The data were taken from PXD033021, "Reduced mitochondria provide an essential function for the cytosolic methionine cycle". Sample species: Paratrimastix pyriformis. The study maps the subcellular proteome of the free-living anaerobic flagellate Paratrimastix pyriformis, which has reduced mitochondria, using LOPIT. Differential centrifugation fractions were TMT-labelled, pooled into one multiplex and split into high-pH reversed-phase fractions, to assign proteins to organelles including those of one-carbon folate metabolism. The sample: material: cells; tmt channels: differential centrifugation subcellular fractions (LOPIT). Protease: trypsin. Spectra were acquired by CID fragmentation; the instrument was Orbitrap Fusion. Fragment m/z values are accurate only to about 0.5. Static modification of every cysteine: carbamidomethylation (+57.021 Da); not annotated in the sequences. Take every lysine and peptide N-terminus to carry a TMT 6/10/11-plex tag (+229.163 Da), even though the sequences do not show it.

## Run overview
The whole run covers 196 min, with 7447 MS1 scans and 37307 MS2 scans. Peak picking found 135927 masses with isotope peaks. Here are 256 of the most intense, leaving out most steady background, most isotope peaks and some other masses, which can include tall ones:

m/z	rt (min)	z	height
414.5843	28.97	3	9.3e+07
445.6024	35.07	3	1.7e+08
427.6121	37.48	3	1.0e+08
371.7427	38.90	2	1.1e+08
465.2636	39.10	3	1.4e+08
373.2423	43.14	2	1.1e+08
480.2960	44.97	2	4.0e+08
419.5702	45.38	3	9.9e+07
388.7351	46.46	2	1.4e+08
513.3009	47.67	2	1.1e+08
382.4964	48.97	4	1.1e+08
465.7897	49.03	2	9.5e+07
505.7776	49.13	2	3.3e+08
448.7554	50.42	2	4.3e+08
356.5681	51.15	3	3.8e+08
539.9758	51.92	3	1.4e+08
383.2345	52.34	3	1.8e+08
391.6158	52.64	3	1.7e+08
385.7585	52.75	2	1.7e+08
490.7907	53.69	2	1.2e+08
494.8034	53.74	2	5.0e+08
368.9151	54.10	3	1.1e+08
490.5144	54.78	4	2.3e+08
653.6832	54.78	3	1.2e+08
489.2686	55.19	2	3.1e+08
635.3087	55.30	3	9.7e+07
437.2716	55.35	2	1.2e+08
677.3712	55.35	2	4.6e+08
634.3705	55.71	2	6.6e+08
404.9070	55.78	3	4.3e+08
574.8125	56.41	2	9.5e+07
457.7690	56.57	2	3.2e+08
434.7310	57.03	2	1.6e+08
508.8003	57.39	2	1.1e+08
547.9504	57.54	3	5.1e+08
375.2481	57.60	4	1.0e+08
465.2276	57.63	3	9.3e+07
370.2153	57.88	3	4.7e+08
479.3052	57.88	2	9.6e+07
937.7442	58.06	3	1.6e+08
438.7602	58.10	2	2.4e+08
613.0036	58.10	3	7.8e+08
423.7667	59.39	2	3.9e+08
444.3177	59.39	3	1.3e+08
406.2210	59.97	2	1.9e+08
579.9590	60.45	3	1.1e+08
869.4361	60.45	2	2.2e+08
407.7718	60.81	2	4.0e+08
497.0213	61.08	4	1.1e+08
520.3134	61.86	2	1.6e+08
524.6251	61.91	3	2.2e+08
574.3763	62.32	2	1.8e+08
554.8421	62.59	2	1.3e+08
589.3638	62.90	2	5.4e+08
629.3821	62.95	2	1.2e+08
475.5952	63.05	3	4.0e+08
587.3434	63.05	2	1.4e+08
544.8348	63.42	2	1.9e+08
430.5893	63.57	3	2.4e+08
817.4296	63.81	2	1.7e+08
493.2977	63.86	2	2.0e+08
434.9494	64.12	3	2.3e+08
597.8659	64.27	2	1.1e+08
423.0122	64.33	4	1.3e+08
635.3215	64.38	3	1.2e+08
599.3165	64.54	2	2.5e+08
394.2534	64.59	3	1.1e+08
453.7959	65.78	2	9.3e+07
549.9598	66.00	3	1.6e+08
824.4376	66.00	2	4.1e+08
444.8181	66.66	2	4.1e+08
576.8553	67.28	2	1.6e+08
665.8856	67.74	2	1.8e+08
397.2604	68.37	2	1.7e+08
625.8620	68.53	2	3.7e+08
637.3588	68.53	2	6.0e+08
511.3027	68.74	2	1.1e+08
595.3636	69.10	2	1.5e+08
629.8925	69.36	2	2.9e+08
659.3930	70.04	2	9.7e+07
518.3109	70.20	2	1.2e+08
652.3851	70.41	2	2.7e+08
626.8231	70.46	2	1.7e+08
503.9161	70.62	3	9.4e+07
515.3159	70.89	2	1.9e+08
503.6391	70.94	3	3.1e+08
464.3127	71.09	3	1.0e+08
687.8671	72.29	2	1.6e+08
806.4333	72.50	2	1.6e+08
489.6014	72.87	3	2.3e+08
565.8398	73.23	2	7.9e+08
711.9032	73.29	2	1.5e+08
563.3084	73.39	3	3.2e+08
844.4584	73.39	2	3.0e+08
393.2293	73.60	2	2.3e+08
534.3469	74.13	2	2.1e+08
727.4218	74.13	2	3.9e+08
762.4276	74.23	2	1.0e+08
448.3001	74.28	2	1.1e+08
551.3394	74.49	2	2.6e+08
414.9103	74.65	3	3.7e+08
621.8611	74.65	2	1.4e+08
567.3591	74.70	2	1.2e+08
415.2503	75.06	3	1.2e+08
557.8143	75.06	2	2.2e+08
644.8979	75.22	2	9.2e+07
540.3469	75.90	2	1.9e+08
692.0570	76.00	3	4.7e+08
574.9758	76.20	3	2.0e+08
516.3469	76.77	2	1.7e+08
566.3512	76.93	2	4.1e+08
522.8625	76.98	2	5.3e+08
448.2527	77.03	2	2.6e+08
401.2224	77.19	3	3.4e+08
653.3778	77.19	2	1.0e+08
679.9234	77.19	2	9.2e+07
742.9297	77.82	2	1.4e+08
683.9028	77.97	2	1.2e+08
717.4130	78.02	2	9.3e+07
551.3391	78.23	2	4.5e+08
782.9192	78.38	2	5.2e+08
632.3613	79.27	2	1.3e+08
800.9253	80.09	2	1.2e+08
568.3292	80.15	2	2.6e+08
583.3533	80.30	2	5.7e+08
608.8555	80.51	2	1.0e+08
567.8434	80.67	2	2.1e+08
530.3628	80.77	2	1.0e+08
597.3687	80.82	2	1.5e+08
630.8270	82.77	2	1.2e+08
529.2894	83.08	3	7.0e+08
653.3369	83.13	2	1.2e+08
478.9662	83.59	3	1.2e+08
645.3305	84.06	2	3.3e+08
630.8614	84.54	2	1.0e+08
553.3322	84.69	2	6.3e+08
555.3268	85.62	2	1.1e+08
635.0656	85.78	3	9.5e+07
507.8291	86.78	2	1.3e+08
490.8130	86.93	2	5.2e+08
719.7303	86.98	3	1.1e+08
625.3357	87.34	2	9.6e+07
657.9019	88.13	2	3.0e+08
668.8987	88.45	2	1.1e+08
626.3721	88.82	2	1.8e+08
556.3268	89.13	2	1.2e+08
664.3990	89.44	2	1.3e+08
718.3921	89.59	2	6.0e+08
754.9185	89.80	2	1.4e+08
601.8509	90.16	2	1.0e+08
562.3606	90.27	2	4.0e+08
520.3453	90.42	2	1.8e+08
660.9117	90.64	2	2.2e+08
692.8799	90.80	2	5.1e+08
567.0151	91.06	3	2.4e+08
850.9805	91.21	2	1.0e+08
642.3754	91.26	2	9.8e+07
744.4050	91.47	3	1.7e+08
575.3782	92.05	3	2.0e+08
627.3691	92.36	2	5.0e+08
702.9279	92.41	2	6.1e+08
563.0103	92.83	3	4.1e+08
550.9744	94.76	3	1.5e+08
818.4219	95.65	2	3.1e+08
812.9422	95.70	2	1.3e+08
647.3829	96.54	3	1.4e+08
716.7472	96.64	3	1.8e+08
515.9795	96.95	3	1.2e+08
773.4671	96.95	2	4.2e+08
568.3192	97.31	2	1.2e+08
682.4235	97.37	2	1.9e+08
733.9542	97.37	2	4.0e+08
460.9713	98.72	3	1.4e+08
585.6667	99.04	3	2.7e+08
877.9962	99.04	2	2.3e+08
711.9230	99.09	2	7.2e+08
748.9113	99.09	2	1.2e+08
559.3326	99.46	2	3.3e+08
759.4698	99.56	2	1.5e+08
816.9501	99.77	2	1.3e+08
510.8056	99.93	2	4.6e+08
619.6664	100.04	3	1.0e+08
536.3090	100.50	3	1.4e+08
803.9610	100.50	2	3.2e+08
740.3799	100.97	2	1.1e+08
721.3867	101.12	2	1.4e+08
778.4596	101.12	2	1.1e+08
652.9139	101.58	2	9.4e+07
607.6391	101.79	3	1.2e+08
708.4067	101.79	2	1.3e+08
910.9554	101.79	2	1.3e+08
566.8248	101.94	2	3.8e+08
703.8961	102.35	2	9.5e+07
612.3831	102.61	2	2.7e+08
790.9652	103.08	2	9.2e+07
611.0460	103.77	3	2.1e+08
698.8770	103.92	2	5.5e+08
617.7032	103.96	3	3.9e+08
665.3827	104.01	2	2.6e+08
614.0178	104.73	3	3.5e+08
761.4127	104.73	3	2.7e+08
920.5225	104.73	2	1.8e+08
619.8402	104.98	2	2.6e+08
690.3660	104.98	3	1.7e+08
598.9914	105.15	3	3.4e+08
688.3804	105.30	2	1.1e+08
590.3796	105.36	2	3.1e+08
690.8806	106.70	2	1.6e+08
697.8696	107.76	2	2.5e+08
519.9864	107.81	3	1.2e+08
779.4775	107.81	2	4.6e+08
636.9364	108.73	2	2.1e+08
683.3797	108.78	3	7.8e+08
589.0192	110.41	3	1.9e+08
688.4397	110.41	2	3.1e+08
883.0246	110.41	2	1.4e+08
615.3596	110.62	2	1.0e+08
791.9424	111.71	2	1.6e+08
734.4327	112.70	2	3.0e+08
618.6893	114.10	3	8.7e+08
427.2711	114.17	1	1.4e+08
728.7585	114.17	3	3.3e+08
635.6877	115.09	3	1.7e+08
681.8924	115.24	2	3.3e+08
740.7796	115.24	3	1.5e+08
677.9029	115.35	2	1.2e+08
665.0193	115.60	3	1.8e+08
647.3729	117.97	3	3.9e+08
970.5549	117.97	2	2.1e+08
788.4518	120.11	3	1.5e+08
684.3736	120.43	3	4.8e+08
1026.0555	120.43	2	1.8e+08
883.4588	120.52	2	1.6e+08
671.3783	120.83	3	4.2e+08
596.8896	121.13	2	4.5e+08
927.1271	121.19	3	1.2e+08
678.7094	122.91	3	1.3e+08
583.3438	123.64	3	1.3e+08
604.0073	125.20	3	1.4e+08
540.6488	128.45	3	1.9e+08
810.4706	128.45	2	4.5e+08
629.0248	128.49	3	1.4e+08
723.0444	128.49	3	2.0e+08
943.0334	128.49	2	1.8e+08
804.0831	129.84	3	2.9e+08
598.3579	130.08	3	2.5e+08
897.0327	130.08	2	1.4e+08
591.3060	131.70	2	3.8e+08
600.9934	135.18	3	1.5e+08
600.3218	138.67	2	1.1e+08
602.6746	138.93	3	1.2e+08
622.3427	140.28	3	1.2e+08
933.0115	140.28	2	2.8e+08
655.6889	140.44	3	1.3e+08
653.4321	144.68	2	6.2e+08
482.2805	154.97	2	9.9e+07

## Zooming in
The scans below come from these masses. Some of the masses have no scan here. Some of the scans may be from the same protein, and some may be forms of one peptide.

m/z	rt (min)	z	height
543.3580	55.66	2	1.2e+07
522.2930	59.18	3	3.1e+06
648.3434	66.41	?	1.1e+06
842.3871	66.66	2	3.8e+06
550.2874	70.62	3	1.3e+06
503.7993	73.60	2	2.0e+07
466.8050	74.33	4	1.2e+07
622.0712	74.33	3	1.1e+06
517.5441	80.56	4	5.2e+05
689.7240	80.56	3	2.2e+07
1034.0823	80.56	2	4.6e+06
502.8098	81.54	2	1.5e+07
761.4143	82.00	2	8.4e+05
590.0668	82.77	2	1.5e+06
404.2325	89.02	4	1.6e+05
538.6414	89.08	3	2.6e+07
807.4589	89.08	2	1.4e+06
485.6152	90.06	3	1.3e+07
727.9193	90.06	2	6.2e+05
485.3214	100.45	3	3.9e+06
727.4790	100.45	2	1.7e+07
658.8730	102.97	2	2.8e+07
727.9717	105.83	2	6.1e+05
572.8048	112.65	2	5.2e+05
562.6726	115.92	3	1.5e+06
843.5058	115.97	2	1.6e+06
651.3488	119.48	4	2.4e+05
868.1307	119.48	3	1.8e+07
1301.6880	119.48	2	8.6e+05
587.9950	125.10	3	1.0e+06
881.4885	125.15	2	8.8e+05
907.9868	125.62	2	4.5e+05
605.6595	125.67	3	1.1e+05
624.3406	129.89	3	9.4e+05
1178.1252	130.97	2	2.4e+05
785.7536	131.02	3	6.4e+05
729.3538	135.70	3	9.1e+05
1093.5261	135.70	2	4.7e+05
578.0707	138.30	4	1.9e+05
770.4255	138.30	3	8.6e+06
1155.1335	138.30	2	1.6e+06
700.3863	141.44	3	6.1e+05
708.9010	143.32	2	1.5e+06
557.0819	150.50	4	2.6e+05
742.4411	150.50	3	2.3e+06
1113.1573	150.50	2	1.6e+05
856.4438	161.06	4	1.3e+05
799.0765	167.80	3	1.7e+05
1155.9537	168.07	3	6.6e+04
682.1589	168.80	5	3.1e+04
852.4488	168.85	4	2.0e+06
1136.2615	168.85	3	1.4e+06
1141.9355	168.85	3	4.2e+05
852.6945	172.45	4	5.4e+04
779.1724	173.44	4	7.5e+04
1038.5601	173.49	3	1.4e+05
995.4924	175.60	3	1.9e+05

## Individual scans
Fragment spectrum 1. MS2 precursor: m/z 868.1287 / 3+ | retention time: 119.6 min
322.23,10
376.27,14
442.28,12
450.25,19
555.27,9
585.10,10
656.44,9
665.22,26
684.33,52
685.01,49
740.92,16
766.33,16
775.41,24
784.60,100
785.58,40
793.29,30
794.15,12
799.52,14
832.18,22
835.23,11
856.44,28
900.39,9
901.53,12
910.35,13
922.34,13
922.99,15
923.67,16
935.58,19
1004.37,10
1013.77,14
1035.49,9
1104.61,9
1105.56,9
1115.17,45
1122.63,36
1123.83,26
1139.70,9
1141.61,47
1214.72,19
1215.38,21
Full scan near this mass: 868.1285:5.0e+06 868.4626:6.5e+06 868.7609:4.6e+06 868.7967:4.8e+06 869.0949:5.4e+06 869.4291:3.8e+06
Peak annotations:
mz,ion
322.23,y2 +FR
450.25,y3 +Q
665.22,y5 +SQ
793.29,y6 +Q
922.34,y7 +E
1035.49,y8 +L
1122.63,y9 +S
910.35,y16++
442.28,b2 +LV
555.27,b3 +L
656.44,b4 +T
1139.70,b8
684.33,b11++ +GNG
740.92,b12++ +L
1214.72,b20++
832.18,b14-H2O++
775.41,y6-H2O or b13-H2O++
784.60,b13++ or b5
794.15,y6 13C
Peptide candidates:
- LVLTQPEEGNGLSLEQSQQFR (confidence 99%)

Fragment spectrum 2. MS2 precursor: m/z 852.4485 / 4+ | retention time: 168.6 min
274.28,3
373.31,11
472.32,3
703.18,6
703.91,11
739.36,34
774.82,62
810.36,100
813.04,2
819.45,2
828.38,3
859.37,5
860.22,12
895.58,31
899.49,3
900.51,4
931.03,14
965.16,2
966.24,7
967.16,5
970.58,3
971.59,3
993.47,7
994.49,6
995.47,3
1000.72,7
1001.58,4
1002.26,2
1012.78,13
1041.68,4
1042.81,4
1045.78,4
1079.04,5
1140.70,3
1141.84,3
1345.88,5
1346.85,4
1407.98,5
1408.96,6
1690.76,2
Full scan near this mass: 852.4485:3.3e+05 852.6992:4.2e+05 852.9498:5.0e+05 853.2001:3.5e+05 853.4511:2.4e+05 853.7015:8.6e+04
Peak annotations:
mz,ion
274.28,y2 +VR
373.31,y3 +V
472.32,y4 +V
828.38,y7 +EQV
899.49,y8 +A
970.58,y9 +A
1041.68,y10 +A
1140.70,y11 +V
1407.98,y14 +PAV
931.03,y20++
966.24,y21++ +A
993.47,b6
965.16,b17++
1000.72,b18++ +A
1345.88,b26-H2O++
Peptide candidates:
- YWMDPAPEDAAAAAPAAAPAVVAAAEQVVVVR (confidence 90%)

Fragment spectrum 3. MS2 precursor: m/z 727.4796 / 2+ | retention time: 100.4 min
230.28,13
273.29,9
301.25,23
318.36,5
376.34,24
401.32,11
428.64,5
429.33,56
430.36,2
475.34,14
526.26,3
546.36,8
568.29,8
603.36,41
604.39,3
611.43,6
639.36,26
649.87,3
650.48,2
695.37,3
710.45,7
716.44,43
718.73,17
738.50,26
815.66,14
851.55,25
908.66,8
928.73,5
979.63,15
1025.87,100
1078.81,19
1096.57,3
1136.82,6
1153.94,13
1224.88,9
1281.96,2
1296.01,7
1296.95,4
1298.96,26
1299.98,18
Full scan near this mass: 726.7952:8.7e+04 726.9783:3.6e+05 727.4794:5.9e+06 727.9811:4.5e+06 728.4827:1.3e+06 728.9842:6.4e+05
Peak annotations:
mz,ion
376.34,y1 +K
475.34,y2 +V
546.36,y3 +A
603.36,y4 +G
716.44,y5 +L
815.66,y6 +V
928.73,y7 +L
1025.87,y8 +P
1153.94,y9 +Q
301.25,b1 +A
429.33,b2 +Q
526.26,b3 +P
639.36,b4 +L
738.50,b5 +V
851.55,b6 +L
908.66,b7 +G
979.63,b8 +A
1078.81,b9 +V
1136.82,y9-NH3
273.29,a1
401.32,a2
611.43,a4
710.45,a5
718.73,parent-H2O++
430.36,b2 13C
604.39,y4 13C
Peptide candidates:
- AQPLVLGAVK (confidence 99%)

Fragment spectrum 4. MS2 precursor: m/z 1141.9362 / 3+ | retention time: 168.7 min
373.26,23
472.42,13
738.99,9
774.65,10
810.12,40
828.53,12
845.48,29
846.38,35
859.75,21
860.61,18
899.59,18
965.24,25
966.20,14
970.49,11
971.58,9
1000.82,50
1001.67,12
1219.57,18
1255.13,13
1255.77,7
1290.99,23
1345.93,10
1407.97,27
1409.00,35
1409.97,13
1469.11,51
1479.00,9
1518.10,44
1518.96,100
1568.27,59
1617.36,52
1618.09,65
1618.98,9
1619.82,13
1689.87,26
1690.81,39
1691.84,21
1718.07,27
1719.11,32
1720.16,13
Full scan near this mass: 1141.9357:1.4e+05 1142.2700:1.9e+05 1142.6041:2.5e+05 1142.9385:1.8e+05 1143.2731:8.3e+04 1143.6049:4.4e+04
Peak annotations:
mz,ion
373.26,y3 +VVR
472.42,y4 +V
828.53,y7 +EQV
899.59,y8 +A
970.49,y9 +A
1407.97,y14
1479.00,y15 +A
1718.07,y18 +PAA
859.75,y18++
1719.11,y18 13C
Peptide candidates:
- YWM(ox)DPAPEDAAAAAPAAAPAVVAAAEQVVVVR selected as M+1 (confidence 80%)

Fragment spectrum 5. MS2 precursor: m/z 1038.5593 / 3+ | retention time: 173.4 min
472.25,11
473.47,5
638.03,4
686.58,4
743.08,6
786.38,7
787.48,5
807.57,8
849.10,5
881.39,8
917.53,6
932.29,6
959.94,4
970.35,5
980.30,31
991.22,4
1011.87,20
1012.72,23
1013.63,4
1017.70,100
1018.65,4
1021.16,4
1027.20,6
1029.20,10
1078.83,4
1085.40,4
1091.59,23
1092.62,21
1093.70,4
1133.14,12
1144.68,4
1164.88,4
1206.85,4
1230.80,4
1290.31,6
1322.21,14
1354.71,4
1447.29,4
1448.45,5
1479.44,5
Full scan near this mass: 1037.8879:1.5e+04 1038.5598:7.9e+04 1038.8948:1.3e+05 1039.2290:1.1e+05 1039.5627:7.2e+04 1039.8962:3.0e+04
Peak annotations:
mz,ion
472.25,y4
881.39,y7 +FFD
1091.59,y9 +PL
1164.88,y17++
786.38,b6
686.58,b9++ +KEV
743.08,b10++ +L
807.57,b11++ +E
1011.87,b14++ +M(ox)FD
787.48,b6 13C
Peptide candidates:
- SAGLLDKEVLEM(ox)FDPLFFDISPR (confidence 90%)

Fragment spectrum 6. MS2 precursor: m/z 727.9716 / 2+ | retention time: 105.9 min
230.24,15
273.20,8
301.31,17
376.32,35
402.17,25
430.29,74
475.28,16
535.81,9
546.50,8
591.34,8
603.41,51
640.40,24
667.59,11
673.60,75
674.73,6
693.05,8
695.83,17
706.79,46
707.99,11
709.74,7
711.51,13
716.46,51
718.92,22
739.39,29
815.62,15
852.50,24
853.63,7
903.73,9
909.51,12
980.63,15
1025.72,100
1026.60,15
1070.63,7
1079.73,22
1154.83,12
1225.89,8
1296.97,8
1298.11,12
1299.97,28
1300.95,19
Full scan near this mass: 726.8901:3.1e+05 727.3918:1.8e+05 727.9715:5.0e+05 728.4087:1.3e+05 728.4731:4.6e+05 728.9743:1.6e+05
Against scan 3, the neutral mass is about 0.98 Da heavier. Recurring here: scan 3's b1, y1, y2, y3, y4, y5, y6 and y8.
Peak annotations:
mz,ion
376.32,y1 +K
475.28,y2 +V
546.50,y3 +A
603.41,y4 +G
716.46,y5 +L
815.62,y6 +V
1025.72,y8 +PL
1154.83,y9 +Q(deam)
301.31,b1 +A
430.29,b2 +Q(deam)
640.40,b4 +PL
739.39,b5 +V
852.50,b6 +L
909.51,b7 +G
980.63,b8 +A
1079.73,b9 +V
273.20,a1
402.17,a2
711.51,a5
718.92,parent-H2O++
853.63,b6 13C
1026.60,y8 13C
Peptide candidates:
- AQ(deam)PLVLGAVK (confidence 99%)

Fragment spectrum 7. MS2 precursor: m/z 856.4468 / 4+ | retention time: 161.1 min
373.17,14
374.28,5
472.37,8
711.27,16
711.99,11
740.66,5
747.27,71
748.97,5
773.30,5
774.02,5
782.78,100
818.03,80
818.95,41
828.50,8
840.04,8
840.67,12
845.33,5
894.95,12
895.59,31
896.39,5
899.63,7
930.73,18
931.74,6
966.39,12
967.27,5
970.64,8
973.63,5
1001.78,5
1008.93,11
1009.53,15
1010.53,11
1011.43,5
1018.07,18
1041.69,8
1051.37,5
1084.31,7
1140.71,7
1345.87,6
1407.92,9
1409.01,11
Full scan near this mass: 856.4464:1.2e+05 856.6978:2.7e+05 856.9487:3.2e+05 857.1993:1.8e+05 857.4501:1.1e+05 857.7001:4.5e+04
Relative to scan 2, this peptide measures about 15.99 Da heavier. Shared peaks include scan 2's y7, y8, y9, y10, y11, y14, y20++ and y21++. Moved by the same mass, divided by the ion's charge: that scan's b6 to 1009.53, b18++ to 1008.93.
Peak annotations:
mz,ion
373.17,y3 +VVR
472.37,y4 +V
828.50,y7 +EQV
899.63,y8 +A
970.64,y9 +A
1041.69,y10 +A
1140.71,y11 +V
1407.92,y14 +PAV
894.95,y19++
930.73,y20++ +A
966.39,y21++ +A
1001.78,y22++ +A
1009.53,b6
818.03,b13++
1008.93,b18++
1010.53,b6 13C
Peptide candidates:
- YWM(ox)DPAPEDAAAAAPAAAPAVVAAAEQVVVVR (confidence 90%)

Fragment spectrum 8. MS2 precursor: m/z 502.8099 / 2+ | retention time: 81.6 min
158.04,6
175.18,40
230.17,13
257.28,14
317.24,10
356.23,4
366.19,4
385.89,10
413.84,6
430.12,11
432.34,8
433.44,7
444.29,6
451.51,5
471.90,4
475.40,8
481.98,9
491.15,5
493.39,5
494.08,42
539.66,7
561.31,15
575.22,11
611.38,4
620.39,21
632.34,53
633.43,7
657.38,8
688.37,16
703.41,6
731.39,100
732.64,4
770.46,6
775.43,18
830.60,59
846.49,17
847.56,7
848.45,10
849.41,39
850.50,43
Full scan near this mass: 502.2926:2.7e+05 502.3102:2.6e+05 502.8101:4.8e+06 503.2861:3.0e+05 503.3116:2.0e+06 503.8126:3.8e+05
Peak annotations:
mz,ion
175.18,y1 +R
444.29,y4 +AVV
575.22,y5 +M
688.37,y6 +L
317.24,b1 +S
430.12,b2 +L
561.31,b3 +M
632.34,b4 +A
731.39,b5 +V
830.60,b6 +V
158.04,y1-NH3
257.28,y2-NH3
356.23,y3-NH3
703.41,a5
494.08,parent-H2O++
633.43,b4 13C
Peptide candidates:
- SLMAVVR (confidence 99%)

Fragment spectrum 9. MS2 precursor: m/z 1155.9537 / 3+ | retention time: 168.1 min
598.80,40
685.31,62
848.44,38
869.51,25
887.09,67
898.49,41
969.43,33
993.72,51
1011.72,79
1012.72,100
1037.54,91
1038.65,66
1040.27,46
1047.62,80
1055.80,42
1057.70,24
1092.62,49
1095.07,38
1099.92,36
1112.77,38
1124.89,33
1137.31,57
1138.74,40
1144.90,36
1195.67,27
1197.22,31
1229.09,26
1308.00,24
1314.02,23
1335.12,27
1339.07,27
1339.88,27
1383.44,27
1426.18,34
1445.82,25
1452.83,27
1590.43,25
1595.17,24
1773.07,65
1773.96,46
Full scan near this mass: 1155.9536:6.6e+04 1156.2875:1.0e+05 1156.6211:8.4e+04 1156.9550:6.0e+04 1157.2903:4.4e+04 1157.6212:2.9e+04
Peak annotations:
mz,ion
685.31,y6
869.51,y8 +AL
1037.54,y10 +PA
1452.83,y14
898.49,b7
1011.72,b8 +I
1195.67,b10 +PS
1773.07,b14
1099.92,b19++
1335.12,b24++
1383.44,y26-H2O++
993.72,b8-H2O
1038.65,y10 13C
1773.96,b14 13C
Peptide candidates:
- AALPTSQIPSLDWYPGSLAACPAALSPLVNR (confidence 90%)

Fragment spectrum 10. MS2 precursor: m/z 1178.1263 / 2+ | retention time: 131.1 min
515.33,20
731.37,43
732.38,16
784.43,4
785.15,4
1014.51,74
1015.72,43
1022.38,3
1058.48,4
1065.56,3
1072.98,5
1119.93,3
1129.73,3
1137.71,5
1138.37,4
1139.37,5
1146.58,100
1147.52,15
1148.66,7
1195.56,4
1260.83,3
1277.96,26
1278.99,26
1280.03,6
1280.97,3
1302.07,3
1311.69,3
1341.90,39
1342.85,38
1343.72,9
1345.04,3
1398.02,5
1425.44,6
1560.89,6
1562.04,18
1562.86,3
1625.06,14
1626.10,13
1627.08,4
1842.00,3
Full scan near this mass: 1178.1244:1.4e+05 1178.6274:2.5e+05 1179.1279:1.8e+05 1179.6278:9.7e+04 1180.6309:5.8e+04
Peak annotations:
mz,ion
784.43,y8
1341.90,y13
1625.06,y16 +PAD
515.33,b3 +LGD
731.37,b5 +TD
1014.51,b8 +PAD
1311.69,b11 +PSL
732.38,b5 13C
1342.85,y13 13C
1626.10,y16 13C
Peptide candidates:
- LGDTDPADPSLIM(ox)PIGATGLR (confidence 90%)

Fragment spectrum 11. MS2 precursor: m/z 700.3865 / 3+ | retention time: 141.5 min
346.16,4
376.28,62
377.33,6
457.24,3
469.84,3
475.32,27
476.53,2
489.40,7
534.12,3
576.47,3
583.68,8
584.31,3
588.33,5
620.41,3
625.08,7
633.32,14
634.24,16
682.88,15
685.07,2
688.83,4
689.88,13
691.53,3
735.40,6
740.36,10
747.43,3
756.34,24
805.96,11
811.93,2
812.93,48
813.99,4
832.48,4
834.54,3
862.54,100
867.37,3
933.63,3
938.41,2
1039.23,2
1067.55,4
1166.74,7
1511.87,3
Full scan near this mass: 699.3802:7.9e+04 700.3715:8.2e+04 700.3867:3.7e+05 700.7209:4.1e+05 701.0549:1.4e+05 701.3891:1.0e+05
Peak annotations:
mz,ion
376.28,y1 +K
475.32,y2 +V
588.33,y3 +L
832.48,y5 +ED
933.63,y6 +T
633.32,b5
867.37,b7 +SF
938.41,b8 +A
469.84,b8++
1067.55,b9 +E
1166.74,b10 +V
583.68,b10++
634.24,b11++ +T
756.34,b13++ +ED
812.93,b14++ +L
862.54,b15++ +V
457.24,y2-H2O
689.88,b12-H2O++
747.43,b13-H2O++
377.33,y1 13C
Peptide candidates:
- GFAGASFAEVTEDLVK (confidence 99%)

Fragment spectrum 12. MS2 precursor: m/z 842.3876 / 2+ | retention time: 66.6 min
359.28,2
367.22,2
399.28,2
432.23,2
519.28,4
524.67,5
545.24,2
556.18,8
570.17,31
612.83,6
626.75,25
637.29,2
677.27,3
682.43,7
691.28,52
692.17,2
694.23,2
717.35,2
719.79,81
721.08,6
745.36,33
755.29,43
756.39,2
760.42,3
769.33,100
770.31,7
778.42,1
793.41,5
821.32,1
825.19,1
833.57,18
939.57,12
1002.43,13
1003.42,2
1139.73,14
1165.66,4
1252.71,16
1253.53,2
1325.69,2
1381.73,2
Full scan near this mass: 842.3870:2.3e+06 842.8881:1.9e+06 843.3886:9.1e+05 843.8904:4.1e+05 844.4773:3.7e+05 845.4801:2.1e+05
Peak annotations:
mz,ion
432.23,y4
545.24,y5 +I
682.43,y6 +H
939.57,y8 +PC
1165.66,y10 +PE
1325.69,y11 +C
359.28,b1 +E
519.28,b2 +C
745.36,b4 +PE
1002.43,b6 +PC
1139.73,b7 +H
570.17,b7++
1252.71,b8 +I
626.75,b8++
1381.73,b9 +E
691.28,b9++
719.79,b10++ +G
769.33,b11++ +V
833.57,parent-H2O++
1003.42,b6 13C
1253.53,b8 13C
Peptide candidates:
- ECPEPCHIEGVQ (confidence 99%)

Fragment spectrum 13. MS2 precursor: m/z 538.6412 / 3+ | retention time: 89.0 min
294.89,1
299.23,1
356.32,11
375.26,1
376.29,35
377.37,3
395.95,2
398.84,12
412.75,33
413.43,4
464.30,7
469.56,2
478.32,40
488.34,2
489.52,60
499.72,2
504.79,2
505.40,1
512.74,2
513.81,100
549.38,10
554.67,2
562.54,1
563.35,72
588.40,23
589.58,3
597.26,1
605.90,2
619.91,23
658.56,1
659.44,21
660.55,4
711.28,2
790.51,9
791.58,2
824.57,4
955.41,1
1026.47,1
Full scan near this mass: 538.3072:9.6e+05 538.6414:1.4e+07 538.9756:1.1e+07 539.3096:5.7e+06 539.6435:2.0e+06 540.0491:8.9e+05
Peak annotations:
mz,ion
376.29,y1 +K
489.52,y2 +I
588.40,y3 +V
659.44,y4 +A
790.51,y5 +M
395.95,y5++
597.26,b3 +DHD
356.32,b4++ +N
824.57,b5 +I
412.75,b5++
478.32,b6++ +M
1026.47,b7 +A
513.81,b7++
563.35,b8++ +V
619.91,b9++ +I
464.30,b2-H2O
377.37,y1 13C
589.58,y3 13C
660.55,y4 13C
791.58,y5 13C
Peptide candidates:
- DHDNIMAVIK (confidence 99%)

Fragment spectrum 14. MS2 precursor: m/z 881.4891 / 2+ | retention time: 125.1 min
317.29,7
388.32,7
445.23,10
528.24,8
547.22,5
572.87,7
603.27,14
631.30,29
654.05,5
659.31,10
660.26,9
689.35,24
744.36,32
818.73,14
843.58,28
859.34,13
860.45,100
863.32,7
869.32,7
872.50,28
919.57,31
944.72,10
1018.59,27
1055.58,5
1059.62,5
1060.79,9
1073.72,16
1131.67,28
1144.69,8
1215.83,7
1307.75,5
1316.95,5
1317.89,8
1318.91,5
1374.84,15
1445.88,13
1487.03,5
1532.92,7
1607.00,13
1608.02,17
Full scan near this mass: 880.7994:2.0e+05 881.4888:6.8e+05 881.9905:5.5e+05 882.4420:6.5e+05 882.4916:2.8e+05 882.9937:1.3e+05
Peak annotations:
mz,ion
547.22,y5
689.35,y7 +AA
818.73,y8 +E
919.57,y9 +T
1018.59,y10 +V
1131.67,y11 +L
1317.89,y12 +W
659.31,y12++
1374.84,y13 +G
1445.88,y14 +A
317.29,b1 +S
388.32,b2 +A
445.23,b3 +G
631.30,b4 +W
744.36,b5 +L
843.58,b6 +V
944.72,b7 +T
1073.72,b8 +E
1144.69,b9 +A
1215.83,b10 +A
1316.95,b11 +T
1487.03,b13 +AV
1055.58,b8-H2O
603.27,a4
872.50,parent-H2O++
1318.91,y12 13C
Peptide candidates:
- SAGWLVTEAATAVTR (confidence 99%)

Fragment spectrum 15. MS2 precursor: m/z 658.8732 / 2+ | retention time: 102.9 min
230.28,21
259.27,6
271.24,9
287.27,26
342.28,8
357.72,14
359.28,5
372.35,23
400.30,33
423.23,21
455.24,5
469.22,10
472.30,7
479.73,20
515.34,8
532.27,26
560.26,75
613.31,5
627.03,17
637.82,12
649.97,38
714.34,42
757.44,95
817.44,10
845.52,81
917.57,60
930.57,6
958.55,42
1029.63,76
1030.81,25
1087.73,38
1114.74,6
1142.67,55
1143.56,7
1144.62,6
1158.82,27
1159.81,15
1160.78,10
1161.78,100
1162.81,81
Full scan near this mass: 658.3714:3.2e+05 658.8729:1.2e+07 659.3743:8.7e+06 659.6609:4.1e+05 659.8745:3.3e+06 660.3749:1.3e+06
Peak annotations:
mz,ion
359.28,y3 +AIR
472.30,y4 +L
757.44,y7 +PGM
917.57,y8 +C
287.27,b1 +G
400.30,b2 +L
560.26,b3 +C
714.34,b5 +PG
845.52,b6 +M
958.55,b7 +L
1029.63,b8 +A
1142.67,b9 +I
271.24,y2-NH3
342.28,y3-NH3
455.24,y4-NH3
259.27,a1
372.35,a2
532.27,a3
817.44,a6
930.57,a7
1114.74,a9
649.97,parent-H2O++
1030.81,b8 13C
1143.56,b9 13C
Peptide candidates:
- GLCPGMLAIR (confidence 99%)

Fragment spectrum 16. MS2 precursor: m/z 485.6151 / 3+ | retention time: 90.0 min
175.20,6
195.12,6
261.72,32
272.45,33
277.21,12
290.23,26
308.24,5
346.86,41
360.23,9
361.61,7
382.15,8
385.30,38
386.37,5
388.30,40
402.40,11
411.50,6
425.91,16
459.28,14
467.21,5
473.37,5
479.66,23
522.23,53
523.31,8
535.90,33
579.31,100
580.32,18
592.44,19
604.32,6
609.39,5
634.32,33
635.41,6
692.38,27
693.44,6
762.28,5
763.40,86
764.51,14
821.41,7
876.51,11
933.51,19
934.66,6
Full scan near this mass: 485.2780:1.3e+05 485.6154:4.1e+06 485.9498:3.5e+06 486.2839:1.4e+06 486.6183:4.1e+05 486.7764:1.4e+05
Peak annotations:
mz,ion
175.20,y1 +R
385.30,y3 +LP
522.23,y4 +H
261.72,y4++
579.31,y5 +G
290.23,y5++
692.38,y6 +I
346.86,y6++
821.41,y7 +E
411.50,y7++
388.30,b2 +SA
634.32,b4 +VF
763.40,b5 +E
382.15,b5++
876.51,b6 +I
933.51,b7 +G
467.21,b7++
535.90,b8++ +H
592.44,b9++ +L
402.40,y7-H2O++
360.23,a2
459.28,a3
479.66,parent-H2O+++
386.37,y3 13C
523.31,y4 13C
580.32,y5 13C
635.41,b4 13C
693.44,y6 13C
764.51,b5 13C
934.66,b7 13C
Peptide candidates:
- SAVFEIGHLPR (confidence 99%)

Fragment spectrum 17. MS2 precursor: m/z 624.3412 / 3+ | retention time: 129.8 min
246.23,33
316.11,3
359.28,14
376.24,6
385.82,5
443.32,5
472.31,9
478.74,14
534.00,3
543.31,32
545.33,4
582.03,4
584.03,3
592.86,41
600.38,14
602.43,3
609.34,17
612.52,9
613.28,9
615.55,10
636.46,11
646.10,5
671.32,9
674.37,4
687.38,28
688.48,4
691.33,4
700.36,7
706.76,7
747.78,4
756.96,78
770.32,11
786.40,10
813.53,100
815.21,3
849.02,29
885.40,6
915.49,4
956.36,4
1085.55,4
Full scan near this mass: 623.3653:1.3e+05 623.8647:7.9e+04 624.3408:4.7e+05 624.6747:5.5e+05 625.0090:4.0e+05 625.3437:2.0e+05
Peak annotations:
mz,ion
246.23,y2 +AR
359.28,y3 +L
472.31,y4 +L
600.38,y5 +Q
687.38,y6 +S
786.40,y7 +V
915.49,y8 +E
671.32,b5
770.32,b6 +V
885.40,b7 +D
956.36,b8 +A
478.74,b8++
1085.55,b9 +E
543.31,b9++
592.86,b10++ +V
636.46,b11++ +S
700.36,b12++ +Q
756.96,b13++ +L
813.53,b14++ +L
849.02,b15++ +A
691.33,b12-H2O++
747.78,b13-H2O++
688.48,y6 13C
Peptide candidates:
- GTPADVDAEVSQLLAR (confidence 99%)

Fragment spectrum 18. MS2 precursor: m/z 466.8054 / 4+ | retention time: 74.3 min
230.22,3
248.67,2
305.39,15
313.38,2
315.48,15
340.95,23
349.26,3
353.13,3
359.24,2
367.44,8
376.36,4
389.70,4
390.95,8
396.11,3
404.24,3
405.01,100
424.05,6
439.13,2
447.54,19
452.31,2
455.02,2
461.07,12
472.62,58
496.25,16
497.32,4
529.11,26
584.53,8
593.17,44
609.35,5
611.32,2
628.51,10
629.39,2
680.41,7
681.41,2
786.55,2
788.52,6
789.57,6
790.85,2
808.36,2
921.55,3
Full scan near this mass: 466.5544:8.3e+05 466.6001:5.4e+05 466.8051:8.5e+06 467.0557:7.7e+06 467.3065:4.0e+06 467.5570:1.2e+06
Peak annotations:
mz,ion
376.36,y1 +K
367.44,y2++ +K
424.05,y3++ +I
472.62,y4++ +P
529.11,y5++ +L
353.13,y5+++
593.17,y6++ +Q
628.51,y7++ +A
496.25,b2 +EH
609.35,b3 +L
305.39,b3++
680.41,b4 +A
340.95,b4++
808.36,b5 +Q
405.01,b5++
921.55,b6 +L
461.07,b6++
497.32,b2 13C
681.41,b4 13C
Peptide candidates:
- EHLAQLPIKK (confidence 99%)

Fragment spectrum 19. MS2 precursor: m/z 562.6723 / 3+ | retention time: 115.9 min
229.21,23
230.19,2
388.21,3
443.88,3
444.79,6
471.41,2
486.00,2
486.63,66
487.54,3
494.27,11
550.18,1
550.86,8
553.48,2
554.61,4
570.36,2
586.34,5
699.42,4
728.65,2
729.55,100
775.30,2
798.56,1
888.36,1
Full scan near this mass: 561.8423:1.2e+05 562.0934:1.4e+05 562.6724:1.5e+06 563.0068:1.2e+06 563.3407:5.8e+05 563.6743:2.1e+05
Peak annotations:
mz,ion
229.21,y2 +PL
586.34,y3 +K
699.42,y4 +L
798.56,y5 +V
775.30,b6
888.36,b7 +L
444.79,b7++
494.27,b8++ +V
550.86,b9++ +L
729.55,b10++ +K
Peptide candidates:
- GEGCAALVLKPL (confidence 90%)

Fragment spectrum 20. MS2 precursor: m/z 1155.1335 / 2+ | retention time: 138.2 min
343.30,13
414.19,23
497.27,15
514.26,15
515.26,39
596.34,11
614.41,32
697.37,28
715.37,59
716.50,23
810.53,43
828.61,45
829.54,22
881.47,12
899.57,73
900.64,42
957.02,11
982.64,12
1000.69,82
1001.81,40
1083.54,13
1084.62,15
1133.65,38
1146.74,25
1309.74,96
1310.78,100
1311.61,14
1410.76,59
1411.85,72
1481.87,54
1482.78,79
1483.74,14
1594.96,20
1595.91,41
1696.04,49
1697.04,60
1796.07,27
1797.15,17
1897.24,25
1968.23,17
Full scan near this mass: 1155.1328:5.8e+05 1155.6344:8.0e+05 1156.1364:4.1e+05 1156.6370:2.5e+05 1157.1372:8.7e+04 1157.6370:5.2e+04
Peak annotations:
mz,ion
514.26,y4
881.47,y7 +FGY
1083.54,y9 +TT
1309.74,y11 +PE
1410.76,y12 +T
1481.87,y13 +A
1594.96,y14 +L
1696.04,y15 +T
343.30,b1 +L
414.19,b2 +A
515.26,b3 +T
614.41,b4 +V
715.37,b5 +T
828.61,b6 +L
899.57,b7 +A
1000.69,b8 +T
1796.07,b15
596.34,b4-H2O
697.37,b5-H2O
810.53,b6-H2O
497.27,b3-H2O or y4-NH3
982.64,y8 or b8-H2O
716.50,b5 13C
829.54,b6 13C
900.64,b7 13C
1001.81,b8 13C
1697.04,y15 13C
1797.15,b15 13C
Peptide candidates:
- LATVTLATPETTFGYPEIR (confidence 99%)

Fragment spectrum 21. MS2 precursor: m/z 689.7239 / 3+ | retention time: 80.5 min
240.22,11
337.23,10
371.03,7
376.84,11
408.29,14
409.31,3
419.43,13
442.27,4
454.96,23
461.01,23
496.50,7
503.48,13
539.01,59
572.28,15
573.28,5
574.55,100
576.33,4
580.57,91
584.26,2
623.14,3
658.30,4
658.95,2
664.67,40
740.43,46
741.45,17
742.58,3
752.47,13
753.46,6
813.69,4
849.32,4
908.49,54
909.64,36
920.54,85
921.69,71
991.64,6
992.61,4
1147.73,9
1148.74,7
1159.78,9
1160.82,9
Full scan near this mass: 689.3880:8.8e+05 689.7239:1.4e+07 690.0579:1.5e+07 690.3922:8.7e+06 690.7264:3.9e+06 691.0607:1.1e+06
Peak annotations:
mz,ion
442.27,y4
584.26,y6 +AA
752.47,y8 +PA
376.84,y8++
920.54,y10 +PA
461.01,y10++
991.64,y11 +A
496.50,y11++
1159.78,y13 +PA
580.57,y13++
664.67,y15++ +PA
572.28,b4
740.43,b6 +PA
419.43,b7++ +P
908.49,b8 +A
454.96,b8++
503.48,b9++ +P
539.01,b10++ +A
1147.73,b11 +A
574.55,b11++
623.14,b12++ +P
658.30,b13++ +A
813.69,b17++
573.28,b4 13C
741.45,b6 13C
753.46,y8 13C
909.64,b8 13C
992.61,y11 13C
1148.74,b11 13C
Peptide candidates:
- EAAAPAPAPAAPAPAAAAPVR (confidence 90%)

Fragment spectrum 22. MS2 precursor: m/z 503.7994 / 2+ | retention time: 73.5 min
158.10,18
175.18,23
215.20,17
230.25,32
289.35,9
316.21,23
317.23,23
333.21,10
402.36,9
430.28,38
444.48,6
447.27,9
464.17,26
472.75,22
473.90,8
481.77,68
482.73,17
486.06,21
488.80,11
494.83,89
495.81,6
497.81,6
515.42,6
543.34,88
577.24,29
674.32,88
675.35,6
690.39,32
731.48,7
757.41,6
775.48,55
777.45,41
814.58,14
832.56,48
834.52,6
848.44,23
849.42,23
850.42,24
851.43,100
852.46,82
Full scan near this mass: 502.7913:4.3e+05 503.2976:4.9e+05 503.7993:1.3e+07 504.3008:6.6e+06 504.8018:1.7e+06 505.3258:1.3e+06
Peak annotations:
mz,ion
175.18,y1 +R
333.21,y3 +TG
464.17,y4 +M
577.24,y5 +L
289.35,y5++
690.39,y6 +L
317.23,b1 +S
430.28,b2 +L
543.34,b3 +L
674.32,b4 +M
775.48,b5 +T
832.56,b6 +G
158.10,y1-NH3
215.20,y2-NH3
316.21,y3-NH3
447.27,y4-NH3
757.41,b5-H2O
402.36,a2
515.42,a3
494.83,parent-H2O++
675.35,b4 13C
Peptide candidates:
- SLLMTGR (confidence 95%)

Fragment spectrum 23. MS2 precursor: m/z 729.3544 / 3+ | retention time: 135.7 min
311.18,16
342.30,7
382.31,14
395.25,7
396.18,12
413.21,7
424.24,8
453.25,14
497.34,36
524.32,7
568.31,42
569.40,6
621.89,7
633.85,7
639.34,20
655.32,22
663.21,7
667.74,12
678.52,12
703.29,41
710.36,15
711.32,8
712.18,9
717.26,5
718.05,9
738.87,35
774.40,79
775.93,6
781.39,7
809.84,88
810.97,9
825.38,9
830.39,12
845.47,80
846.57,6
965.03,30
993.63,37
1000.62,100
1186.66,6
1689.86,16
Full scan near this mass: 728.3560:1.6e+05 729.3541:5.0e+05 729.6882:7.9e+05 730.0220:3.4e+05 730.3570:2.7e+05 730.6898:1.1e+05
Compared with scan 2, the neutral mass is about 1220.72 Da lighter. Recurring here: scan 2's b6, b17++ and b18++.
Peak annotations:
mz,ion
497.34,y6
568.31,y7 +A
639.34,y8 +A
781.39,y10 +AA
825.38,b4
413.21,b4++
993.63,b6 +PA
667.74,b9++ +PED
703.29,b10++ +A
738.87,b11++ +A
774.40,b12++ +A
809.84,b13++ +A
1689.86,b14 +A
845.47,b14++
965.03,b17++ +PAA
1000.62,b18++ +A
311.18,y4-H2O
382.31,y10-H2O++ or y5-H2O
710.36,y9 or b3
569.40,y7 13C
Peptide candidates:
- YWMDPAPEDAAAAAPAAAPA (confidence 90%)

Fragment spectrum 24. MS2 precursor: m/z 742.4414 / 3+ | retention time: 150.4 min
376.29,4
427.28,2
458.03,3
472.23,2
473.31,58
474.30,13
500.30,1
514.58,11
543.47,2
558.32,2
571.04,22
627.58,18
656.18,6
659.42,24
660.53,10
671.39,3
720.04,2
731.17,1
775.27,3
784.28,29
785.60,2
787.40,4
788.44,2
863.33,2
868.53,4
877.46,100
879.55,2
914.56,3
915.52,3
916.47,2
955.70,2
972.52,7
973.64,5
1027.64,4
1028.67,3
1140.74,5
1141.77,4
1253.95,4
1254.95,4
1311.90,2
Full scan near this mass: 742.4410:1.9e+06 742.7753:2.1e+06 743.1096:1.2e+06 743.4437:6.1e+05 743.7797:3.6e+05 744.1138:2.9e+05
Peak annotations:
mz,ion
376.29,y1 +K
473.31,y2 +P
659.42,y3 +W
787.40,y4 +Q
915.52,y5 +Q
972.52,y6 +G
1311.90,y9 +LLL
558.32,b4
671.39,b5 +L
914.56,b8 +ADG
1027.64,b9 +L
514.58,b9++
1140.74,b10 +L
571.04,b10++
1253.95,b11 +L
627.58,b11++
784.28,b14++ +GQQ
877.46,b15++ +W
474.30,y2 13C
660.53,y3 13C
788.44,y4 13C
916.47,y5 13C
973.64,y6 13C
1028.67,b9 13C
1141.77,b10 13C
1254.95,b11 13C
Peptide candidates:
- SAGLLADGLLLGQQWPK (confidence 99%)

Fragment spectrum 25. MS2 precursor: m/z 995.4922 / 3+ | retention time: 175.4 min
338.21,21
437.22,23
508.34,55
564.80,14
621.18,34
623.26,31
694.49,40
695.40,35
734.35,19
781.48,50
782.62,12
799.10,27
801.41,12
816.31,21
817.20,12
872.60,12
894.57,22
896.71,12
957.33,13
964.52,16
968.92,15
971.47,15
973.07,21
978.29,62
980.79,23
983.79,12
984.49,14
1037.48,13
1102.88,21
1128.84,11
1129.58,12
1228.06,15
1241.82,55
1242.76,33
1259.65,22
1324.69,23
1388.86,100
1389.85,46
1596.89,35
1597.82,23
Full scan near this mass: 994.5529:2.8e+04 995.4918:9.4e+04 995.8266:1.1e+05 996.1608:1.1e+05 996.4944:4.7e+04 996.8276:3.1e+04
Peak annotations:
mz,ion
338.21,y2 +YR
437.22,y3 +V
508.34,y4 +A
623.26,y5 +N(deam)
694.49,y6 +A
781.48,y7 +S
894.57,y8 +L
1596.89,y14
872.60,y15++ +F
734.35,b4
1128.84,b8
1241.82,b9 +L
1388.86,b10 +F
980.79,b15++
1102.88,b17++ +ML
971.47,b15-H2O++
799.10,y14++ or b12-H2O++
782.62,y7 13C
1242.76,b9 13C
1389.85,b10 13C
1597.82,y14 13C
Peptide candidates:
- ETCNPLALLFPEDETMLSAN(deam)AVYR (confidence 85%)

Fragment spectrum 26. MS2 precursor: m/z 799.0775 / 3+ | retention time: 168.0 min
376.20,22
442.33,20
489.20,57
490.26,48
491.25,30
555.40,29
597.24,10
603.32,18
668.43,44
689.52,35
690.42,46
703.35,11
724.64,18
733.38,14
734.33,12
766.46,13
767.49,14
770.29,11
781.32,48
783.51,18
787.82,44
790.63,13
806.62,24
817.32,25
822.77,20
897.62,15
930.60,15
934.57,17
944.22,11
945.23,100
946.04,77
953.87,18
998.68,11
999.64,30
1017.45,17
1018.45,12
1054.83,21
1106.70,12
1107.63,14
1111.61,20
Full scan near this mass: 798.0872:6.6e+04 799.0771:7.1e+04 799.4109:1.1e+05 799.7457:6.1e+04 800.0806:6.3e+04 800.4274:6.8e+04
Peak annotations:
mz,ion
817.32,y7
930.60,y8 +I
1017.45,y9 +S
783.51,y14++
1106.70,b6
733.38,b10++
1054.83,b16++
724.64,b10-H2O++
1018.45,y9 13C
Peptide candidates:
- LWDWYLSNASIEAEEALR (confidence 90%)

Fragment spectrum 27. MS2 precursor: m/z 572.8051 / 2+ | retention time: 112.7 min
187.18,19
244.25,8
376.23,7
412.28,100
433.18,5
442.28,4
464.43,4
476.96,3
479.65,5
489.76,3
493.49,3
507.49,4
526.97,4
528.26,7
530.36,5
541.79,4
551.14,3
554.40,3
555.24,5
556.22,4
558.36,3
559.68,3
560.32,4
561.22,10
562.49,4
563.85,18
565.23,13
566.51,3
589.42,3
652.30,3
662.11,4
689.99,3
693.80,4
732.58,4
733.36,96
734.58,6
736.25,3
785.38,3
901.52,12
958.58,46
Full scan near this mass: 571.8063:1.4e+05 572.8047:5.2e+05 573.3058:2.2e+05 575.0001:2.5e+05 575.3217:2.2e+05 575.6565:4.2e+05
Peak annotations:
mz,ion
187.18,y2 +PA
244.25,y3 +G
412.28,y5 +PA
565.23,b3 +MGF
733.36,b5 +PA
901.52,b7 +PA
958.58,b8 +G
563.85,parent-H2O++
Peptide candidates:
- MGFPAPAGPA (confidence 99%)

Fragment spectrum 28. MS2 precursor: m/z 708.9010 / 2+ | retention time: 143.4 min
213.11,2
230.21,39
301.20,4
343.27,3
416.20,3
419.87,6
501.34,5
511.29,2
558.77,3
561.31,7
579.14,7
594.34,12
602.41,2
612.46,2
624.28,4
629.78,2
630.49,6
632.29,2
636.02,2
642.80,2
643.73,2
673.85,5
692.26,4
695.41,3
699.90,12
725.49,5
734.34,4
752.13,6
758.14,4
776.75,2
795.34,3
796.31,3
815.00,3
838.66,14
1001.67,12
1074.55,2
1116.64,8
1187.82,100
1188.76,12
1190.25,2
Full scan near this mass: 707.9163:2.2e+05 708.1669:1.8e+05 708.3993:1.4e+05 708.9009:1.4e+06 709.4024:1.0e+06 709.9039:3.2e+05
Peak annotations:
mz,ion
230.21,y2 +PN
301.20,y3 +A
416.20,y4 +D
579.14,y5 +Y
692.26,y6 +L
1074.55,y10
343.27,b1 +L
511.29,b3 +PA
612.46,b4 +T
725.49,b5 +L
838.66,b6 +L
1001.67,b7 +Y
1116.64,b8 +D
1187.82,b9 +A
213.11,y2-NH3
561.31,y5-H2O
594.34,b4-H2O
699.90,parent-H2O++
1188.76,b9 13C
Peptide candidates:
- LPATLLYDAPN (confidence 99%)

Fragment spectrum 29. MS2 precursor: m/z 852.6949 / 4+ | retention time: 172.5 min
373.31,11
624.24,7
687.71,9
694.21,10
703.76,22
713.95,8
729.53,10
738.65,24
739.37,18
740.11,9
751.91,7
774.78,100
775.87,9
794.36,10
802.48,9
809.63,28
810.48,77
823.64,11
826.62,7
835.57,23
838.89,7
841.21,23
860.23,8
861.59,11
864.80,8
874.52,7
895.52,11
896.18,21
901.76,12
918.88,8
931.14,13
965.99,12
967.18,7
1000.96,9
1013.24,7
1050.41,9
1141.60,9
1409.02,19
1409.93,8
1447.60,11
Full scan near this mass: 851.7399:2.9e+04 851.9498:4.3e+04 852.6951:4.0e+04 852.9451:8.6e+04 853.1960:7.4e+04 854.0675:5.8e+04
Compared with scan 2, this peptide measures about 0.99 Da heavier. The peaks in common include scan 2's b18++, y3 and y20++.
Peak annotations:
mz,ion
373.31,y3 +VVR
1141.60,y11
1409.02,y14 +PAV
860.23,y18++
895.52,y19++ +A
931.14,y20++ +A
774.78,b12++
1000.96,b18++
802.48,y17-H2O++
1409.93,y14 13C
Peptide candidates:
- YWMDPAPEDAAAAAPAAAPAVVAAAEQ(deam)VVVVR (confidence 70%)

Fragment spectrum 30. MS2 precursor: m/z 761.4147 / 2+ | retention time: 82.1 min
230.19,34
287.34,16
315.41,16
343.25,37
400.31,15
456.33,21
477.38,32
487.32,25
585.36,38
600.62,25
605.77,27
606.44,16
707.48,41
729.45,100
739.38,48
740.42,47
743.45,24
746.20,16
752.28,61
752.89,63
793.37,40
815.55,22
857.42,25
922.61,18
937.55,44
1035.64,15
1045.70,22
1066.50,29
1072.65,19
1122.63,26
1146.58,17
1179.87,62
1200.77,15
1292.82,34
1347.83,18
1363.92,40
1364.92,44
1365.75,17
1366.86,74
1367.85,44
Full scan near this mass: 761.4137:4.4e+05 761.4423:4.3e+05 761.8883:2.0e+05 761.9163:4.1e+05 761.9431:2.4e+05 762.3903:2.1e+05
Relative to scan 1, the neutral mass is about 1080.55 Da lighter. Recurring here: that scan's y6, y7, y8 and y9.
Peak annotations:
mz,ion
793.37,y6
922.61,y7 +E
1035.64,y8 +L
1122.63,y9 +S
287.34,b1 +G
400.31,b2 +L
487.32,b3 +S
729.45,b5 +LE
857.42,b6 +Q
1072.65,b8 +SQ
1200.77,b9 +Q
1347.83,b10 +F
752.89,parent-H2O++
Peptide candidates:
- GLSLEQSQQFR (confidence 99%)

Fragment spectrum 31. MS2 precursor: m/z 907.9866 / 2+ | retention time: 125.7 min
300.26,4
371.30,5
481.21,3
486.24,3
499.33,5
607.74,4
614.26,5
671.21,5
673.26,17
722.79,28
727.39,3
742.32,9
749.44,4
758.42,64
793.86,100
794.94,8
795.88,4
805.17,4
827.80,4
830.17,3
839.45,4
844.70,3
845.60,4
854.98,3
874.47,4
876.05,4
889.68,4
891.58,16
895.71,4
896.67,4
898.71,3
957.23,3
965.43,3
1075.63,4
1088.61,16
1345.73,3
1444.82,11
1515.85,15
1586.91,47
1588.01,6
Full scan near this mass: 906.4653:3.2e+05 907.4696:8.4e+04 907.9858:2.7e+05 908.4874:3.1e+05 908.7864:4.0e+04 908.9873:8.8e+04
Peak annotations:
mz,ion
300.26,y3 +APL
371.30,y4 +A
727.39,y8
486.24,b3 +GAQ
742.32,b7
1088.61,b10 +CSV
1345.73,b13 +SGL
1444.82,b14 +V
1515.85,b15 +A
1586.91,b16 +A
895.71,y10-H2O
874.47,a8
1588.01,b16 13C
Peptide candidates:
- GAQGAGACSVSGLVAAPL (confidence 99%)

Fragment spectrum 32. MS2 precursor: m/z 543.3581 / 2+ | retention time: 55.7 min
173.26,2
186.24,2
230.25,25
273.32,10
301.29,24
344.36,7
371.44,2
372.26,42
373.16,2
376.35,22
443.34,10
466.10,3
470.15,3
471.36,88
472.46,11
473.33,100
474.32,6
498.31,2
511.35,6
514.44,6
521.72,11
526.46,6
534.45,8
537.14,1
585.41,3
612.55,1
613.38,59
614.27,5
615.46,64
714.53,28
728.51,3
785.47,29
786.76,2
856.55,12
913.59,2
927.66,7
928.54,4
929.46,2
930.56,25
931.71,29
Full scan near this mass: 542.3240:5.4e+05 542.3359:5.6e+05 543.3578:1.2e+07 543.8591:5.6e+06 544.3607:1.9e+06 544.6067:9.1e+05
Peak annotations:
mz,ion
376.35,y1 +K
473.33,y2 +P
615.46,y4 +AA
714.53,y5 +V
785.47,y6 +A
301.29,b1 +A
372.26,b2 +A
471.36,b3 +V
613.38,b5 +AA
526.46,y3-H2O
273.32,a1
344.36,a2
443.34,a3
514.44,a4
585.41,a5
534.45,parent-H2O++
373.16,b2 13C
472.46,b3 13C
474.32,y2 13C
614.27,b5 13C
Peptide candidates:
- AAVAAPK (confidence 75%)

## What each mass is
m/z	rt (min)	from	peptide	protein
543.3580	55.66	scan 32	AAVAAPK (uncertain)	Narbonolide/10-deoxymethynolide synthase PikA1 (A0ABQ8U9J5), if the peptide is right
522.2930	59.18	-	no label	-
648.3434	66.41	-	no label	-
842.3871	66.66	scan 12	ECPEPCHIEGVQ	Narbonolide/10-deoxymethynolide synthase PikA1 (A0ABQ8U9J5)
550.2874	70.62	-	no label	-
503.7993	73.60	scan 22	SLLMTGR	Narbonolide/10-deoxymethynolide synthase PikA1 (A0ABQ8U9J5)
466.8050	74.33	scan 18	EHLAQLPIKK	Narbonolide/10-deoxymethynolide synthase PikA1 (A0ABQ8U9J5)
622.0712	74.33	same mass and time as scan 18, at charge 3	EHLAQLPIKK	Narbonolide/10-deoxymethynolide synthase PikA1 (A0ABQ8U9J5)
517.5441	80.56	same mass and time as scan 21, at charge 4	EAAAPAPAPAAPAPAAAAPVR	Narbonolide/10-deoxymethynolide synthase PikA1 (A0ABQ8U9J5)
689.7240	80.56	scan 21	EAAAPAPAPAAPAPAAAAPVR	Narbonolide/10-deoxymethynolide synthase PikA1 (A0ABQ8U9J5)
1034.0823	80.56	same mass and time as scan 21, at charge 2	EAAAPAPAPAAPAPAAAAPVR	Narbonolide/10-deoxymethynolide synthase PikA1 (A0ABQ8U9J5)
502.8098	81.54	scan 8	SLMAVVR	Narbonolide/10-deoxymethynolide synthase PikA1 (A0ABQ8U9J5)
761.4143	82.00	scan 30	GLSLEQSQQFR	Narbonolide/10-deoxymethynolide synthase PikA1 (A0ABQ8U9J5)
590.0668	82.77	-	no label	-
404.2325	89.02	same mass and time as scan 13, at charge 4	DHDNIMAVIK	Narbonolide/10-deoxymethynolide synthase PikA1 (A0ABQ8U9J5)
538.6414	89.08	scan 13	DHDNIMAVIK	Narbonolide/10-deoxymethynolide synthase PikA1 (A0ABQ8U9J5)
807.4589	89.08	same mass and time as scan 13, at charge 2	DHDNIMAVIK	Narbonolide/10-deoxymethynolide synthase PikA1 (A0ABQ8U9J5)
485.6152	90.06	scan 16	SAVFEIGHLPR	Narbonolide/10-deoxymethynolide synthase PikA1 (A0ABQ8U9J5)
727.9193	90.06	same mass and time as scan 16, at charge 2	SAVFEIGHLPR	Narbonolide/10-deoxymethynolide synthase PikA1 (A0ABQ8U9J5)
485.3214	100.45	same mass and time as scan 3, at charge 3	AQPLVLGAVK	Narbonolide/10-deoxymethynolide synthase PikA1 (A0ABQ8U9J5)
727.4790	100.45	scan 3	AQPLVLGAVK	Narbonolide/10-deoxymethynolide synthase PikA1 (A0ABQ8U9J5)
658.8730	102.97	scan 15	GLCPGMLAIR	Narbonolide/10-deoxymethynolide synthase PikA1 (A0ABQ8U9J5)
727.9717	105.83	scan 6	AQ(deam)PLVLGAVK	Narbonolide/10-deoxymethynolide synthase PikA1 (A0ABQ8U9J5)
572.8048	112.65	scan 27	MGFPAPAGPA	Narbonolide/10-deoxymethynolide synthase PikA1 (A0ABQ8U9J5)
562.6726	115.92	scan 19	GEGCAALVLKPL	Narbonolide/10-deoxymethynolide synthase PikA1 (A0ABQ8U9J5)
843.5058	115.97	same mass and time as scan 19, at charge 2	GEGCAALVLKPL	Narbonolide/10-deoxymethynolide synthase PikA1 (A0ABQ8U9J5)
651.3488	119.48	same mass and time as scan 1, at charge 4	LVLTQPEEGNGLSLEQSQQFR	Narbonolide/10-deoxymethynolide synthase PikA1 (A0ABQ8U9J5)
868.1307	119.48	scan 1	LVLTQPEEGNGLSLEQSQQFR	Narbonolide/10-deoxymethynolide synthase PikA1 (A0ABQ8U9J5)
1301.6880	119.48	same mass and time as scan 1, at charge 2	LVLTQPEEGNGLSLEQSQQFR	Narbonolide/10-deoxymethynolide synthase PikA1 (A0ABQ8U9J5)
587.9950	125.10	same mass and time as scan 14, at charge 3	SAGWLVTEAATAVTR	Narbonolide/10-deoxymethynolide synthase PikA1 (A0ABQ8U9J5)
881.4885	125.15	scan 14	SAGWLVTEAATAVTR	Narbonolide/10-deoxymethynolide synthase PikA1 (A0ABQ8U9J5)
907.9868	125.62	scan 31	GAQGAGACSVSGLVAAPL	Narbonolide/10-deoxymethynolide synthase PikA1 (A0ABQ8U9J5)
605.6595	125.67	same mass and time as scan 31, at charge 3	GAQGAGACSVSGLVAAPL	Narbonolide/10-deoxymethynolide synthase PikA1 (A0ABQ8U9J5)
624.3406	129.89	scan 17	GTPADVDAEVSQLLAR	Narbonolide/10-deoxymethynolide synthase PikA1 (A0ABQ8U9J5)
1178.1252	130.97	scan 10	LGDTDPADPSLIM(ox)PIGATGLR	Narbonolide/10-deoxymethynolide synthase PikA1 (A0ABQ8U9J5)
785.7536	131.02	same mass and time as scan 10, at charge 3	LGDTDPADPSLIM(ox)PIGATGLR	Narbonolide/10-deoxymethynolide synthase PikA1 (A0ABQ8U9J5)
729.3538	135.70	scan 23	YWMDPAPEDAAAAAPAAAPA	Narbonolide/10-deoxymethynolide synthase PikA1 (A0ABQ8U9J5)
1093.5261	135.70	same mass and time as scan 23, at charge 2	YWMDPAPEDAAAAAPAAAPA	Narbonolide/10-deoxymethynolide synthase PikA1 (A0ABQ8U9J5)
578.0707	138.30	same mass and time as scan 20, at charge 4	LATVTLATPETTFGYPEIR	Narbonolide/10-deoxymethynolide synthase PikA1 (A0ABQ8U9J5)
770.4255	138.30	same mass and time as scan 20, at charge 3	LATVTLATPETTFGYPEIR	Narbonolide/10-deoxymethynolide synthase PikA1 (A0ABQ8U9J5)
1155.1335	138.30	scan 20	LATVTLATPETTFGYPEIR	Narbonolide/10-deoxymethynolide synthase PikA1 (A0ABQ8U9J5)
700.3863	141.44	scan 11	GFAGASFAEVTEDLVK	Narbonolide/10-deoxymethynolide synthase PikA1 (A0ABQ8U9J5)
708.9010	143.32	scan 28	LPATLLYDAPN	Narbonolide/10-deoxymethynolide synthase PikA1 (A0ABQ8U9J5)
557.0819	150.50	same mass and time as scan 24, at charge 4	SAGLLADGLLLGQQWPK	Narbonolide/10-deoxymethynolide synthase PikA1 (A0ABQ8U9J5)
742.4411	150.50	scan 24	SAGLLADGLLLGQQWPK	Narbonolide/10-deoxymethynolide synthase PikA1 (A0ABQ8U9J5)
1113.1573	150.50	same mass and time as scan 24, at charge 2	SAGLLADGLLLGQQWPK	Narbonolide/10-deoxymethynolide synthase PikA1 (A0ABQ8U9J5)
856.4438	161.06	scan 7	YWM(ox)DPAPEDAAAAAPAAAPAVVAAAEQVVVVR	Narbonolide/10-deoxymethynolide synthase PikA1 (A0ABQ8U9J5)
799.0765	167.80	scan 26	LWDWYLSNASIEAEEALR	Narbonolide/10-deoxymethynolide synthase PikA1 (A0ABQ8U9J5)
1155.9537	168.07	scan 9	AALPTSQIPSLDWYPGSLAACPAALSPLVNR	Narbonolide/10-deoxymethynolide synthase PikA1 (A0ABQ8U9J5)
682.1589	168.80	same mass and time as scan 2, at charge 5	YWMDPAPEDAAAAAPAAAPAVVAAAEQVVVVR	Narbonolide/10-deoxymethynolide synthase PikA1 (A0ABQ8U9J5)
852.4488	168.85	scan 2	YWMDPAPEDAAAAAPAAAPAVVAAAEQVVVVR	Narbonolide/10-deoxymethynolide synthase PikA1 (A0ABQ8U9J5)
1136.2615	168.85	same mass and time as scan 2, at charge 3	YWMDPAPEDAAAAAPAAAPAVVAAAEQVVVVR	Narbonolide/10-deoxymethynolide synthase PikA1 (A0ABQ8U9J5)
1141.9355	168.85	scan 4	YWM(ox)DPAPEDAAAAAPAAAPAVVAAAEQVVVVR selected as M+1 (uncertain)	Narbonolide/10-deoxymethynolide synthase PikA1 (A0ABQ8U9J5), if the peptide is right
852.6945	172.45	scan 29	YWMDPAPEDAAAAAPAAAPAVVAAAEQ(deam)VVVVR (uncertain)	Narbonolide/10-deoxymethynolide synthase PikA1 (A0ABQ8U9J5), if the peptide is right
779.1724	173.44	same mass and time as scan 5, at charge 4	SAGLLDKEVLEM(ox)FDPLFFDISPR	Narbonolide/10-deoxymethynolide synthase PikA1 (A0ABQ8U9J5)
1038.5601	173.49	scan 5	SAGLLDKEVLEM(ox)FDPLFFDISPR	Narbonolide/10-deoxymethynolide synthase PikA1 (A0ABQ8U9J5)
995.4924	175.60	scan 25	ETCNPLALLFPEDETMLSAN(deam)AVYR	Narbonolide/10-deoxymethynolide synthase PikA1 (A0ABQ8U9J5)

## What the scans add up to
- Scans 1, 2, 3, 5, 6, 7, 8, 9, 10, 11, 12, 13, 14, 15, 16, 17, 18, 19, 20, 21, 22, 23, 24, 25, 26, 27, 28, 30 and 31: 27 peptides of Narbonolide/10-deoxymethynolide synthase PikA1 (PAPYR_8948, A0ABQ8U9J5). These scans cover residues 3980-4000, 4104-4134, 4195-4209, 4246-4269, 4498-4507, 4638-4655, 4735-4744, 4795-4806, 4832-4848, 5003-5023, 5108-5118, 5263-5285, 5438-5449, 5455-5464, 5534-5543, 5881-5887, 6102-6133, 6226-6241, 6271-6289, 6312-6318, 6336-6351, 6411-6431, 6524-6544 and 6555-6572 of its 17079 residues. Scans 4, 29 and 32 may belong here too.